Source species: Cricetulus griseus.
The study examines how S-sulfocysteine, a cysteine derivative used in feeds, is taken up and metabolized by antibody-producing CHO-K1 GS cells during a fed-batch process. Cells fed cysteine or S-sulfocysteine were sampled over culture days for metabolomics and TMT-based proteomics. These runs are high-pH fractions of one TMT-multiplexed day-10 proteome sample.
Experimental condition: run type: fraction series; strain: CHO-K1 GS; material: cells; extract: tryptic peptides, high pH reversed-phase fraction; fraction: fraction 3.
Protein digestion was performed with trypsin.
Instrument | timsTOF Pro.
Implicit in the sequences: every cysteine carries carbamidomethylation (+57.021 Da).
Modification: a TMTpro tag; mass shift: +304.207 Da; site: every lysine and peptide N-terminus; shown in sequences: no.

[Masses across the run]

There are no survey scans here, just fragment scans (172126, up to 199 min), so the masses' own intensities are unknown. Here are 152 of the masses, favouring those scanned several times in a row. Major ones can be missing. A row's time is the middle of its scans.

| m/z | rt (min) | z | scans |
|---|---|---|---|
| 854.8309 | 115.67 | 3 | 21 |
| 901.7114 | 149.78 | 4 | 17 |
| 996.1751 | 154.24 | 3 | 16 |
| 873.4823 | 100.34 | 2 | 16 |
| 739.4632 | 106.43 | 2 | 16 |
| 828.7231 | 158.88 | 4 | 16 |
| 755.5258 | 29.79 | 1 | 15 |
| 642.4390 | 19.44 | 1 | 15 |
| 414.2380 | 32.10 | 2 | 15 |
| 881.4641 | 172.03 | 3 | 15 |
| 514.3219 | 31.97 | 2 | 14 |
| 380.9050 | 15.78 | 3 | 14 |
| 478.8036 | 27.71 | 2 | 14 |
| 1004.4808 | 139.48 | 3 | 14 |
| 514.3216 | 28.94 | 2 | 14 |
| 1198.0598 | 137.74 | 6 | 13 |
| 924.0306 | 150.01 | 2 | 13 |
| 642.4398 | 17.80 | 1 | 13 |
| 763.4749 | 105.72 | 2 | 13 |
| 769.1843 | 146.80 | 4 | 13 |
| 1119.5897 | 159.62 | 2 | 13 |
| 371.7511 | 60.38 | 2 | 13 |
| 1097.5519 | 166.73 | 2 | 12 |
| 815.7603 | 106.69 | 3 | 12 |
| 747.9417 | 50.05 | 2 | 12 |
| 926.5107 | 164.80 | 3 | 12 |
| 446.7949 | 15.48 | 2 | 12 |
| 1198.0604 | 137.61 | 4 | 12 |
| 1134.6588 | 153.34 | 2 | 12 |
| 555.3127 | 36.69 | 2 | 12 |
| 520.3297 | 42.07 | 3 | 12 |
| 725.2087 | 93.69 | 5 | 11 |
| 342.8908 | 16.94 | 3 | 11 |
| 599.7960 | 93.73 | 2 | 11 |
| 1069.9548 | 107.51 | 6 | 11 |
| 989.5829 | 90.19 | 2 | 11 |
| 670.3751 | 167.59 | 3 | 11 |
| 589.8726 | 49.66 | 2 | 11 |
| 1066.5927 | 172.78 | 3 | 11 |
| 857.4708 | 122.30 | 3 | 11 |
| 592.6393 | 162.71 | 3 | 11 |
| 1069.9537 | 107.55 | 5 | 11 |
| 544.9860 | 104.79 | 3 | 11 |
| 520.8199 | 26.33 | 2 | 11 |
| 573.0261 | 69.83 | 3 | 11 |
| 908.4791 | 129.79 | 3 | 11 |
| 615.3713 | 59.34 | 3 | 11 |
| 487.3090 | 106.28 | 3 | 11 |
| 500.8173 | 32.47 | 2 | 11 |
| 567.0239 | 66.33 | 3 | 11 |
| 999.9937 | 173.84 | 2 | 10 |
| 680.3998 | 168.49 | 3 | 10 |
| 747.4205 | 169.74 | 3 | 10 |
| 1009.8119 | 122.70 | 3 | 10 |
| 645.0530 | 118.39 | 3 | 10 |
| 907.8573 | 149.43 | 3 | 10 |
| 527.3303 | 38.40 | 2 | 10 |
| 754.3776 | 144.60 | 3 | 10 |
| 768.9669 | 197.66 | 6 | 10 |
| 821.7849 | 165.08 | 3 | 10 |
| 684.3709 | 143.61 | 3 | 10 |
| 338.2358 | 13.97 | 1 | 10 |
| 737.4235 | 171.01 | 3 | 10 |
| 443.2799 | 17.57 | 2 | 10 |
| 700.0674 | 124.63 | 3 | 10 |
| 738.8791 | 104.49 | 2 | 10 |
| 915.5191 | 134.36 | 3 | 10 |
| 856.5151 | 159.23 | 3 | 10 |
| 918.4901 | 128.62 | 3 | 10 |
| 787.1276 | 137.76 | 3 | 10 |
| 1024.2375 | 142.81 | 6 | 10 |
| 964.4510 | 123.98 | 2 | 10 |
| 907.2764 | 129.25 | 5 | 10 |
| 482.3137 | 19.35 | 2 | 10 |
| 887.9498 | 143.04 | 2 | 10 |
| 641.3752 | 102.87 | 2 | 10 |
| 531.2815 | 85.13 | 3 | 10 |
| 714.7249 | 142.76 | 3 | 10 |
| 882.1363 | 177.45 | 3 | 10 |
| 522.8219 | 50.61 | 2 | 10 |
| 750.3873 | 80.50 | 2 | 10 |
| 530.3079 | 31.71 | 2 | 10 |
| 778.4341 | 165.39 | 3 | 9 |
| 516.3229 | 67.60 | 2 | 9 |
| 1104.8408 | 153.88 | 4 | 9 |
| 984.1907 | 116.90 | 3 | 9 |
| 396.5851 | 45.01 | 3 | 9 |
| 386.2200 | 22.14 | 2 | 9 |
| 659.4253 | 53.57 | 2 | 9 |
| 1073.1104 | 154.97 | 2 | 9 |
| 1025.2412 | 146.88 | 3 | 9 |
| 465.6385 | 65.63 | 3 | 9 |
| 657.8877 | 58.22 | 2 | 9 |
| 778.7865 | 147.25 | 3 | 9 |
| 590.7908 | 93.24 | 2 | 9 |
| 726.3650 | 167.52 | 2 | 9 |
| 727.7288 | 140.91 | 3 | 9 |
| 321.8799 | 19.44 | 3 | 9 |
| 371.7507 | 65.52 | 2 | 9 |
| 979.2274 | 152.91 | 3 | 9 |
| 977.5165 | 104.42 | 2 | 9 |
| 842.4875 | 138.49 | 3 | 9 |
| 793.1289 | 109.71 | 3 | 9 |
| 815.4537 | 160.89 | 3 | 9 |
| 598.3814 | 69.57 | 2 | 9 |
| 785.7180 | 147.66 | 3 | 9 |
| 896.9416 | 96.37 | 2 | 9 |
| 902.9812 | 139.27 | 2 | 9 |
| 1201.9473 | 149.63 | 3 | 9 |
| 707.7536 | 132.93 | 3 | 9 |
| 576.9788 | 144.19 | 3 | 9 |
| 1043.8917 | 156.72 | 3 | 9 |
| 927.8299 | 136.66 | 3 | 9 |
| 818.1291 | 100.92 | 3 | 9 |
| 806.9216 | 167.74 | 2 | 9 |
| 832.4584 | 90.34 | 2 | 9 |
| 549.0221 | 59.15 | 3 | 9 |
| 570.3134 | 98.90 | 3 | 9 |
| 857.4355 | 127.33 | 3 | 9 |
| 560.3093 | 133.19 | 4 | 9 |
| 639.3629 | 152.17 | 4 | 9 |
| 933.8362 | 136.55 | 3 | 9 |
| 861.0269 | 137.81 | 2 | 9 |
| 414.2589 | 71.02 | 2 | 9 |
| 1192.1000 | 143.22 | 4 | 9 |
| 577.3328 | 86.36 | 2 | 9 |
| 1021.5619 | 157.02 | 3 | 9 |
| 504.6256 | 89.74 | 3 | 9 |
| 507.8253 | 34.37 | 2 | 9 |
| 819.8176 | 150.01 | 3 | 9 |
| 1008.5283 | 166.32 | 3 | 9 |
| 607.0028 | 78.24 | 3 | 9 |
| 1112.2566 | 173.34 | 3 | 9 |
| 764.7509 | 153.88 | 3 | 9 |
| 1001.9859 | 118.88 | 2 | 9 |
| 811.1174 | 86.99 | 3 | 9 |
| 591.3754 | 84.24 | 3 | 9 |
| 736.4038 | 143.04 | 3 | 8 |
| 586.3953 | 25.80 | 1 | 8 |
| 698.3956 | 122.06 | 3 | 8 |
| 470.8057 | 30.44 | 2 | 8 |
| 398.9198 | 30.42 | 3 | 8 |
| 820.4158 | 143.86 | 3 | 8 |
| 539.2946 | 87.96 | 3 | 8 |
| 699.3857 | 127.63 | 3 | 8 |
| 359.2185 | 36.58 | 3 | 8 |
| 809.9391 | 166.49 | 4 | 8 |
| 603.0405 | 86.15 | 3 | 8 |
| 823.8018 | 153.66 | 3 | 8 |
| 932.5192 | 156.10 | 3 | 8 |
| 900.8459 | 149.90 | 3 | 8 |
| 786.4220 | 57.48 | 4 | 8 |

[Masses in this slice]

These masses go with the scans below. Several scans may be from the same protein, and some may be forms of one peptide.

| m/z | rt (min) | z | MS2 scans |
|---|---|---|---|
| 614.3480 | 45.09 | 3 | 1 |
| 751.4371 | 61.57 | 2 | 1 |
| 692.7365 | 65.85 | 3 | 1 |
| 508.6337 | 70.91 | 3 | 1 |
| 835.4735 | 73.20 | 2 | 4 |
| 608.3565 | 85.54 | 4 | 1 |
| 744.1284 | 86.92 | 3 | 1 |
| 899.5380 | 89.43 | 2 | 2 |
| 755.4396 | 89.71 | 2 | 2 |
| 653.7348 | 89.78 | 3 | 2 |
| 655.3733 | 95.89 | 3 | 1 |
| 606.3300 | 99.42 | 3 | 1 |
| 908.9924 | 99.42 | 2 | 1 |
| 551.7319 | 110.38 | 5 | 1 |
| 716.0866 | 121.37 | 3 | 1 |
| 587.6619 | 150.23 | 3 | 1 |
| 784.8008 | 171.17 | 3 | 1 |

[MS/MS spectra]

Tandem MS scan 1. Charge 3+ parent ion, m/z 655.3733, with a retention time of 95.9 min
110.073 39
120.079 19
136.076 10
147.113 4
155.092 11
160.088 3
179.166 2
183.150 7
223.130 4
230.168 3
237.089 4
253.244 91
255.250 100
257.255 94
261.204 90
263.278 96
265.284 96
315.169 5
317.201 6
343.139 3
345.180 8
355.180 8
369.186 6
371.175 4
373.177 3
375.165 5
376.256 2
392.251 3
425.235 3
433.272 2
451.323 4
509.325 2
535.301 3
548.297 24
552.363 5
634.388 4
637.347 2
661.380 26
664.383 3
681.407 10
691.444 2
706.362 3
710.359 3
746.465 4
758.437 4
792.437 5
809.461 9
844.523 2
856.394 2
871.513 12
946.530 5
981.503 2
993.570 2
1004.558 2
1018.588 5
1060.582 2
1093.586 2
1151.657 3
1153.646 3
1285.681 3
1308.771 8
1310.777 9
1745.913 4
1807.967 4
Candidate sequences:
1. QDIPLFHQETK 99%
Protein: Kinectin 1 (Ktn1, A0A8C2MDD5)
Annotated peaks:
Imm-H 110.07
Imm-F 120.08
b1 433.27
y1 451.32
b2 548.30
y2 552.36
b3 661.38
y3-NH3 664.38
y3 681.41
b4 758.44
y4-NH3 792.44
y4 809.46
b5 871.51
y5 946.53
b6 1018.59
y6 1093.59

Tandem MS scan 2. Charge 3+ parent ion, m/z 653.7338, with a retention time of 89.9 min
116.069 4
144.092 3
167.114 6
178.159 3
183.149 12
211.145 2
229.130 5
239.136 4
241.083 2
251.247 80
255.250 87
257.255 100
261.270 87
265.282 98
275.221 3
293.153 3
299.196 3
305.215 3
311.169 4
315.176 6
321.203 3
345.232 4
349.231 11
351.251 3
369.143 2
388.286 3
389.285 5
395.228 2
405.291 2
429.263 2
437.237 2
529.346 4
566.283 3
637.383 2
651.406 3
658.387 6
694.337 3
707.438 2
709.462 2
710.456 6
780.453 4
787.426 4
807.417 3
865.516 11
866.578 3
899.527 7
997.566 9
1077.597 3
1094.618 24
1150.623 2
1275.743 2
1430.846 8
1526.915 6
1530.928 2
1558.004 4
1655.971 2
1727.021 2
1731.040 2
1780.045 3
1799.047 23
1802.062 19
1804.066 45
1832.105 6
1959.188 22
Candidate sequences:
1. QKPPLEEQIIR 90%
Protein: Kinectin 1 (Ktn1, A0A8C2MDD5)
Annotated peaks:
intact tag 305.22
y4 529.35
b6++ 651.41
y5 658.39
y6 787.43
y8 997.57
y9-NH3 1077.60
y9 1094.62
b7 1430.85
y10 1526.92
precursor 1959.19

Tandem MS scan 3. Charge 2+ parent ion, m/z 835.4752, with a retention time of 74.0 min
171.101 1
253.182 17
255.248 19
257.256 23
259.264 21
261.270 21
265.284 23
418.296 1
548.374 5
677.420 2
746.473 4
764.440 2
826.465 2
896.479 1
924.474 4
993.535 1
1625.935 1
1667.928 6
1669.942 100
Candidate sequences:
1. LSTASCPTPK 90%
Protein: Gephyrin (LOC100762786, A0A9J7G1N7)
Annotated peaks:
b1 418.30
y2 548.37
b4 677.42
y4 746.47
b5 764.44
precursor-H2O++ 826.47
a6 896.48
b6 924.47
y6 993.54
precursor 1669.94

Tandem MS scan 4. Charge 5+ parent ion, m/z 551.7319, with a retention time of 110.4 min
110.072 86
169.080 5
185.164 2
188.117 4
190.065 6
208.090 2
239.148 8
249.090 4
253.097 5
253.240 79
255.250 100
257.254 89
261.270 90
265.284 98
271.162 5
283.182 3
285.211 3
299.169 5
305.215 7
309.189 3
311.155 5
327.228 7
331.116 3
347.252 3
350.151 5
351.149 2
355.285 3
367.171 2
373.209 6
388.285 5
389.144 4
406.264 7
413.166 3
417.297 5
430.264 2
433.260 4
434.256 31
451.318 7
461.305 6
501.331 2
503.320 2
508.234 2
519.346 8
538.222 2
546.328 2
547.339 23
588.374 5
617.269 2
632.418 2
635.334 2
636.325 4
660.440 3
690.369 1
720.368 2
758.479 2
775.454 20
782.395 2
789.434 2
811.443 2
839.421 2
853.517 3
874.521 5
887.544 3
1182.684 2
Candidate sequences:
1. EIIDVIKPDHVEGIHK 99%
Protein: Kinectin 1 (Ktn1, A0A8C2MDD5)
Annotated peaks:
Imm-H 110.07
intact tag 305.22
a1 406.26
b1 434.26
y1 451.32
a2 519.35
b2 547.34
y2 588.37
a3 632.42
y4 758.48
b4 775.45
b5 874.52
y5 887.54

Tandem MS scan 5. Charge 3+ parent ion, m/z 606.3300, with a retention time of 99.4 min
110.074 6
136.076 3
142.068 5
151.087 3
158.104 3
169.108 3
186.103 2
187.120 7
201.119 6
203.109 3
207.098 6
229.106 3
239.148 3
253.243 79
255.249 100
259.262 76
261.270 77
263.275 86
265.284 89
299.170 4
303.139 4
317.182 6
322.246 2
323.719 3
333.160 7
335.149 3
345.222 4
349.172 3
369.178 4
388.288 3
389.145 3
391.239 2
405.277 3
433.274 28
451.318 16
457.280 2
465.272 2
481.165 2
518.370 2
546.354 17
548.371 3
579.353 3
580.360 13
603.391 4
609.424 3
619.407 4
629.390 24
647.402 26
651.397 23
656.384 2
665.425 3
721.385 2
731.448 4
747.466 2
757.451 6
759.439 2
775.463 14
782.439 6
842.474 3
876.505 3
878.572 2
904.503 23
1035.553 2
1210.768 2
Candidate sequences:
1. QLTQEMMAEK 99%
Protein: Kinectin 1 (Ktn1, A0A8C2MDD5)
Annotated peaks:
int QEM 389.15
a1 405.28
b1 433.27
y1 451.32
b2 546.35
y2 580.36
a3 619.41
b3-H2O 629.39
b3 647.40
y3 651.40
a4 747.47
b4-H2O 757.45
b4 775.46
y4 782.44
a5 876.51
b5 904.50

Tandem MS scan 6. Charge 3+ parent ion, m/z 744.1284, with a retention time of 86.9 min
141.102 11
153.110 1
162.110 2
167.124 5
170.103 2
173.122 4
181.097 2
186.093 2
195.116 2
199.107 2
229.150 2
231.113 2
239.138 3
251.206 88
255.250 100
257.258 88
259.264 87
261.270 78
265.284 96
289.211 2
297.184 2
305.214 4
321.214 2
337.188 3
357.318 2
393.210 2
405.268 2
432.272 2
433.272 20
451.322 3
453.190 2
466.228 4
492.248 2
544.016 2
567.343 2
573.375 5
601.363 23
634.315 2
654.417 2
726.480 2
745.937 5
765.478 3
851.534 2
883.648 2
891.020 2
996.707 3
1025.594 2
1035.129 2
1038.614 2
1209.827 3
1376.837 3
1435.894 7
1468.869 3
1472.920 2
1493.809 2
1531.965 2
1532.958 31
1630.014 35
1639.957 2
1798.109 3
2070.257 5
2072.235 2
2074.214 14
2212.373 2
Candidate sequences:
1. QPAPPPEAAALKK 99%
Protein: Kinectin 1 (Ktn1, A0A8C2MDD5)
Annotated peaks:
intact tag 305.21
b1 433.27
y1 451.32
a3 573.38
b3 601.36
y3 996.71
y6 1209.83
y8 1435.89
y9 1532.96
y10 1630.01
y12 1798.11

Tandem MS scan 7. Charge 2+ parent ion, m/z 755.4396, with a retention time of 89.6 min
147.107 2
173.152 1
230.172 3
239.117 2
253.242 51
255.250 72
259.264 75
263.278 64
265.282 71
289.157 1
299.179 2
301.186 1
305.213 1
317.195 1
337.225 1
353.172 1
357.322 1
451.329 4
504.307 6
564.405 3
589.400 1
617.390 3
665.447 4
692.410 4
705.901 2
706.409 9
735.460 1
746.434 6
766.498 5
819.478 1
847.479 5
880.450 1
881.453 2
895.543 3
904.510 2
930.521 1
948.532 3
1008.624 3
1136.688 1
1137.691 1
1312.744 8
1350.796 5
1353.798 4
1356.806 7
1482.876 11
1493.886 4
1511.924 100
Candidate sequences: not identified

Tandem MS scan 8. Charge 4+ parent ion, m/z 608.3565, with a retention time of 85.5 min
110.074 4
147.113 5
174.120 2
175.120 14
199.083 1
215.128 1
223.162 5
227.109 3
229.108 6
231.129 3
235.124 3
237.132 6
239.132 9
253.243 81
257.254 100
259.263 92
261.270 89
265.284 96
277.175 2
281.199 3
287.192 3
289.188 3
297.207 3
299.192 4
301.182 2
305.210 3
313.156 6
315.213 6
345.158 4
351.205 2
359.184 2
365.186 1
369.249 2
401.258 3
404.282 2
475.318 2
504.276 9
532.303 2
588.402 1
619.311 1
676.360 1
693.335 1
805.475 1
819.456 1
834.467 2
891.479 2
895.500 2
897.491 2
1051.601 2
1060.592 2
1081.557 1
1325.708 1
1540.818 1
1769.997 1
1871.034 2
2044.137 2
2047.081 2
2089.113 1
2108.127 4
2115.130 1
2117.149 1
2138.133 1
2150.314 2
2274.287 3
Candidate sequences:
1. VALEDKDKDLTDR 90%
Protein: Kinectin 1 (Ktn1, A0A8C2MDD5)
Annotated peaks:
y1 175.12
y6+++ 351.21
b1 404.28
b2 475.32
y4 504.28
b3 588.40
y6 1051.60

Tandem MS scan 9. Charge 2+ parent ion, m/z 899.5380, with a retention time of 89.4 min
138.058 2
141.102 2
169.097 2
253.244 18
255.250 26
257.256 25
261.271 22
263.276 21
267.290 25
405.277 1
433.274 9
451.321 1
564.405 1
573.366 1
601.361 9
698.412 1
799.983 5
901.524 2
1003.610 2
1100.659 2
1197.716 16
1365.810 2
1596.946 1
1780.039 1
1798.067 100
Compared with scan 6, the neutral mass is about 432.30 Da lighter. Shared peaks include scan 6's b1, b3 and y1. Moved by the same mass: scan 6's y3 to 564.41 (y2 here), y8 to 1003.61 (y7 here), y9 to 1100.66 (y8 here), y10 to 1197.72 (y9 here), y12 to 1365.81 (y11 here).
Candidate sequences:
1. QPAPPPEAAALK 99%
Protein: Kinectin 1 (Ktn1, A0A8C2MDD5)
Annotated peaks:
a1 405.28
b1 433.27
y1 451.32
y2 564.41
a3 573.37
b3 601.36
b4 698.41
y7 1003.61
y8 1100.66
y9 1197.72
y11 1365.81
precursor 1798.07

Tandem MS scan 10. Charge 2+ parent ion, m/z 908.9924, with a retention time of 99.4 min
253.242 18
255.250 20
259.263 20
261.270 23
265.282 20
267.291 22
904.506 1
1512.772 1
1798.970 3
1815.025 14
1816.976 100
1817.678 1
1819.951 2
Candidate sequences:
1. QLTQEMMAEK 60%
2. something else 40%
Protein: Kinectin 1 (Ktn1, A0A8C2MDD5), if the peptide is right
Annotated peaks:
b5 904.51
precursor 1816.98

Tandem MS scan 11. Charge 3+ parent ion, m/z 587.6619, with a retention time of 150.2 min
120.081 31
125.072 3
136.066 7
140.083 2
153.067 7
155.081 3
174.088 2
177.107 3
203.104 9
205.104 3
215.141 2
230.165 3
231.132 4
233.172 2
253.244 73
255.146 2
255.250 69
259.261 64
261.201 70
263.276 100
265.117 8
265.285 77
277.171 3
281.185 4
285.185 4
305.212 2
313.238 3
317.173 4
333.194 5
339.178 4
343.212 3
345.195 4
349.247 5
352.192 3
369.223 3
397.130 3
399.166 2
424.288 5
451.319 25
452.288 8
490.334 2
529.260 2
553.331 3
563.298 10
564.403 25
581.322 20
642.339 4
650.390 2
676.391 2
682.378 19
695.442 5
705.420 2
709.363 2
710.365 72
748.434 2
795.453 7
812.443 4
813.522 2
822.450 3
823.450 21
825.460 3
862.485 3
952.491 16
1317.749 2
Candidate sequences:
1. FEELENMLK 99%
Protein: Kinectin 1 (Ktn1, A0A8C2MDD5)
Annotated peaks:
Imm-F 120.08
intact tag 305.21
a1 424.29
y1 451.32
a2 553.33
y2 564.40
b2 581.32
y3 695.44
b3 710.37
a4 795.45
b4 823.45
b5 952.49

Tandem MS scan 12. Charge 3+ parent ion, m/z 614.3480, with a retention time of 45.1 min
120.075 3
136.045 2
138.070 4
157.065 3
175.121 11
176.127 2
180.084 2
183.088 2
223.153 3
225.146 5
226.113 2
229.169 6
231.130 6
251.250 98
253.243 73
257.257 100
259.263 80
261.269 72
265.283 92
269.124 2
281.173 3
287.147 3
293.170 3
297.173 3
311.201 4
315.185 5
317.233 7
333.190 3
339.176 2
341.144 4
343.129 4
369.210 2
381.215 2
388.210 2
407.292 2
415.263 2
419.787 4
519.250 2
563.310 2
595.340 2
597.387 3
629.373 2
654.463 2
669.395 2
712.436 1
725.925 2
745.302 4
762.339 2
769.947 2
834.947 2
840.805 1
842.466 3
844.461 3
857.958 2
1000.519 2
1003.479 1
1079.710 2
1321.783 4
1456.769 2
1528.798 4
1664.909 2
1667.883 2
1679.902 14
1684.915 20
Candidate sequences:
1. TKLQNEQSER 90%
Protein: Kinectin 1 (Ktn1, A0A8C2MDD5)
Annotated peaks:
y1 175.12
b2++ 419.79
y4 519.25
b5++ 597.39
b7++ 725.93
y6-NH3 745.30
y6 762.34
y8 1003.48
b4 1079.71

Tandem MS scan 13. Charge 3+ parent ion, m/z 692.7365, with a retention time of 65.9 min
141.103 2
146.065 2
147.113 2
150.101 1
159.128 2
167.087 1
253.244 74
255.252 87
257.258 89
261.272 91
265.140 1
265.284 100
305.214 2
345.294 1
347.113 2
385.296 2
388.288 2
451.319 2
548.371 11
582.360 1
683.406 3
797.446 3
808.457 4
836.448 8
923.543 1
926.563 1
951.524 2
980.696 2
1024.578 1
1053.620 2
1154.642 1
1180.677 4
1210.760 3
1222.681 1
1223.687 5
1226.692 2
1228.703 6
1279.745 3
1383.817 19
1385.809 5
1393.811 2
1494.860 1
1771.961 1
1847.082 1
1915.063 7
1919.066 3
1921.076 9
Candidate sequences:
1. GKEEQVNTMK 90%
Protein: Kinectin 1 (Ktn1, A0A8C2MDD5)
Annotated peaks:
intact tag 305.21
y1 451.32
y2 582.36
y3 683.41
y4 797.45
y6 1024.58
b5 1180.68
b6 1279.75

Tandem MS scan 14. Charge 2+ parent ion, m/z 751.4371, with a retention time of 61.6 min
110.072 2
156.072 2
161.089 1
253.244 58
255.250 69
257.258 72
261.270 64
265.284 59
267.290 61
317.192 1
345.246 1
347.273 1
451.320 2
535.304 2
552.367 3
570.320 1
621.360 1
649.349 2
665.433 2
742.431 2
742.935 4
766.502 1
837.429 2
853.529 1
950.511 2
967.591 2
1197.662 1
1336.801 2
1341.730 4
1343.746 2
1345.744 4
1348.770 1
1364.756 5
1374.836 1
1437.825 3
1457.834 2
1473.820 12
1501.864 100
Candidate sequences:
1. TENSTLTK 90%
Protein: Kinectin 1 (Ktn1, A0A8C2MDD5)
Annotated peaks:
y1 451.32
b2 535.30
y2 552.37
a3 621.36
b3 649.35
precursor-H2O++ 742.43
precursor-NH3++ 742.94
y4 766.50
b5 837.43
y5 853.53
b6 950.51
precursor 1501.86

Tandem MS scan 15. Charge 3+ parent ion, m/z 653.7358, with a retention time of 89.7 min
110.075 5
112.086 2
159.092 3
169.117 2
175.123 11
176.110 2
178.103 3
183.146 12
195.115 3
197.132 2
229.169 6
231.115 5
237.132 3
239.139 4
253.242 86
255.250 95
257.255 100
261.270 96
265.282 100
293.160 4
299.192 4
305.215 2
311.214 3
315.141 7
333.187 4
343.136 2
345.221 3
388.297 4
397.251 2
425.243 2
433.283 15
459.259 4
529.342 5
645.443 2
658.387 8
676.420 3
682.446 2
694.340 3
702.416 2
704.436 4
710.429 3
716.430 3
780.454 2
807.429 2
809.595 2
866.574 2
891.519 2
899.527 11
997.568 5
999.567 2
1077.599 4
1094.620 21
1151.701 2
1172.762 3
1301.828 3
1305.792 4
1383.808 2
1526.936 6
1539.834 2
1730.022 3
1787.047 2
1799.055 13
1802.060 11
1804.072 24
The same precursor as scan 2 and at about the same time. Shared peaks include that scan's y4, y5, y8, y9 and y10.
Candidate sequences:
1. QKPPLEEQIIR 90%
Protein: Kinectin 1 (Ktn1, A0A8C2MDD5)
Annotated peaks:
Imm-R-NH3 112.09
intact tag 305.22
b2++ 433.28
y4 529.34
y5 658.39
y8 997.57
y9-NH3 1077.60
y9 1094.62
b5 1172.76
b6 1301.83
y10 1526.94

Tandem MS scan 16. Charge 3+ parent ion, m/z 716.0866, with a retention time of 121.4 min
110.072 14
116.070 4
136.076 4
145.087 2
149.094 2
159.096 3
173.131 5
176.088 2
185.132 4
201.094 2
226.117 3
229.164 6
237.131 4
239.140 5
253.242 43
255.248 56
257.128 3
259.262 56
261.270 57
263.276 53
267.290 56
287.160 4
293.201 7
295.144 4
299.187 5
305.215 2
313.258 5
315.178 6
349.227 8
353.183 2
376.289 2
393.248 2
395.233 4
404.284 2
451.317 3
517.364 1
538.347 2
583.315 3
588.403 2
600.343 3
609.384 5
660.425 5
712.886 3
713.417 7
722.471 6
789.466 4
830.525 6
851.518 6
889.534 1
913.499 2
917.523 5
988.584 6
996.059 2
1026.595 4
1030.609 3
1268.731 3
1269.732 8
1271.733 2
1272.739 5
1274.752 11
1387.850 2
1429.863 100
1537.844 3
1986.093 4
Candidate sequences:
1. LLEEQLQHEIASK 90%
Protein: Kinectin 1 (Ktn1, A0A8C2MDD5)
Annotated peaks:
Imm-H 110.07
intact tag 305.22
y1 451.32
y2 538.35
y3 609.38
b3 660.43
b9++ 712.89
y4 722.47
b4 789.47
y5 851.52
a5 889.53
b5 917.52
y6 988.58
b6 1030.61
b10 1537.84
Likely interfering peptide: VLAELPQSLR (2+, m/z 715.44): b2 517.36, b3 588.40, y5 600.34, b5 830.53, y9 1026.60

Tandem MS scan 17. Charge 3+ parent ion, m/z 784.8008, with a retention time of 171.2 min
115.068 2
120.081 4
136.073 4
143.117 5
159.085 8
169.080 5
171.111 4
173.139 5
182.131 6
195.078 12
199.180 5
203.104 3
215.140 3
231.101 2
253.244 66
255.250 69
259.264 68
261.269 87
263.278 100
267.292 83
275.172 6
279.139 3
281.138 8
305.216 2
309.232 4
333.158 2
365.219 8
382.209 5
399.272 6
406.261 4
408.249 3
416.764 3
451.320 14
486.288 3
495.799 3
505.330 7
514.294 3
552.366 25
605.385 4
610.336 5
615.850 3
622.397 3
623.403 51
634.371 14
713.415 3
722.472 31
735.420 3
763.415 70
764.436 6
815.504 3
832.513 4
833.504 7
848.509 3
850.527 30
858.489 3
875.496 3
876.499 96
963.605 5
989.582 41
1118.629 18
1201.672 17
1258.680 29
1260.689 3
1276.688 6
Candidate sequences:
1. TVEELLETGLIQVATK 99%
Protein: Kinectin 1 (Ktn1, A0A8C2MDD5)
Annotated peaks:
int GL-CO 143.12
int GL 171.11
intact tag 305.22
b1 406.26
y5-H2O++ 416.76
y1 451.32
b2 505.33
y2 552.37
y3 623.40
b3 634.37
y4 722.47
a4 735.42
b4 763.42
y5-H2O 832.51
y5-NH3 833.50
a5 848.51
y5 850.53
b5-H2O 858.49
b5 876.50
y6 963.61
b6 989.58
b7 1118.63
b9-H2O 1258.68
b9 1276.69

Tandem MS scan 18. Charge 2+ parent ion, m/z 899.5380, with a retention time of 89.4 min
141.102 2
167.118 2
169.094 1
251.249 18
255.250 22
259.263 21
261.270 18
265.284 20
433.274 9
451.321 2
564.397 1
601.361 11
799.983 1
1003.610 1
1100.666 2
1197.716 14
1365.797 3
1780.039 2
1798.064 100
Same precursor as scan 9 and at about the same time. The peaks in common include scan 9's b1, b3, y1, y2, y7, y8, y9 and y11.
Candidate sequences:
1. QPAPPPEAAALK 99%
Protein: Kinectin 1 (Ktn1, A0A8C2MDD5)
Annotated peaks:
b1 433.27
y1 451.32
y2 564.40
b3 601.36
y7 1003.61
y8 1100.67
y9 1197.72
y11 1365.80
precursor 1798.06

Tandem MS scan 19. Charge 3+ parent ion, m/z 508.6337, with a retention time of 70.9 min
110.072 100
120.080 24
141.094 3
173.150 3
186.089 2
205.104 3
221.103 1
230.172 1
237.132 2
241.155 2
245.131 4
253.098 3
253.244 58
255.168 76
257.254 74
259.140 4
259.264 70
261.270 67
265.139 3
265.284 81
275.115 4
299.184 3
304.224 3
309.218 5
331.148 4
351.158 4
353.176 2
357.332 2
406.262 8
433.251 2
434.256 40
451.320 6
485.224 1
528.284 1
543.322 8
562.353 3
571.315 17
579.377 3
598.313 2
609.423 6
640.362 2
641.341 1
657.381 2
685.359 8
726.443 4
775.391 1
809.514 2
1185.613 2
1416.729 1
Candidate sequences:
1. EHNIFQK 85%
2. something else 15%
Protein: Kinectin 1 (Ktn1, A0A8C2MDD5)
Annotated peaks:
Imm-H 110.07
Imm-F 120.08
a1 406.26
b1 434.26
y1 451.32
b6-H2O++ 528.28
a2 543.32
y2-NH3 562.35
b2 571.32
y2 579.38
b3 685.36
y3 726.44

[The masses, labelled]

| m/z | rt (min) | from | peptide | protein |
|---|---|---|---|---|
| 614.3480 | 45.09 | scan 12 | TKLQNEQSER | Ktn1 |
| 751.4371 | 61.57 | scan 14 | TENSTLTK | Ktn1 |
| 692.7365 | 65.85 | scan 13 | GKEEQVNTMK | Ktn1 |
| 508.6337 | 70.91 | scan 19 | EHNIFQK | Ktn1 |
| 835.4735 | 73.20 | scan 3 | LSTASCPTPK | Gephyrin (A0A9J7G1N7) |
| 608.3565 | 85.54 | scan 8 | VALEDKDKDLTDR | Ktn1 |
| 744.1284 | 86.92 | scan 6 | QPAPPPEAAALKK | Ktn1 |
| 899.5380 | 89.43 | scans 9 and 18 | QPAPPPEAAALK | Ktn1 |
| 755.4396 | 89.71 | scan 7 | no label | - |
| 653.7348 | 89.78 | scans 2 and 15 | QKPPLEEQIIR | Ktn1 |
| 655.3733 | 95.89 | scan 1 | QDIPLFHQETK | Ktn1 |
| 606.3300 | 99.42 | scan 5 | QLTQEMMAEK | Ktn1 |
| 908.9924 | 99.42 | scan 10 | QLTQEMMAEK (uncertain) | Ktn1, if the peptide is right |
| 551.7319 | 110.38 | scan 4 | EIIDVIKPDHVEGIHK | Ktn1 |
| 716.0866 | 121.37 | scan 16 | LLEEQLQHEIASK | Ktn1 |
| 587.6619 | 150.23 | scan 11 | FEELENMLK | Ktn1 |
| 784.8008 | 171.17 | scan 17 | TVEELLETGLIQVATK | Ktn1 |

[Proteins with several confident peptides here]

- Scans 1, 2, 4, 5, 6, 8, 9, 11, 12, 13, 14, 15, 16, 17, 18 and 19: 14 peptides of Kinectin 1 (Ktn1, A0A8C2MDD5). These scans cover residues 121-131, 151-163, 191-201, 250-265, 357-366, 386-392, 684-696, 746-761, 770-777, 871-893, 928-936 and 1266-1275 of its 1350 residues. Scan 10 may belong here too.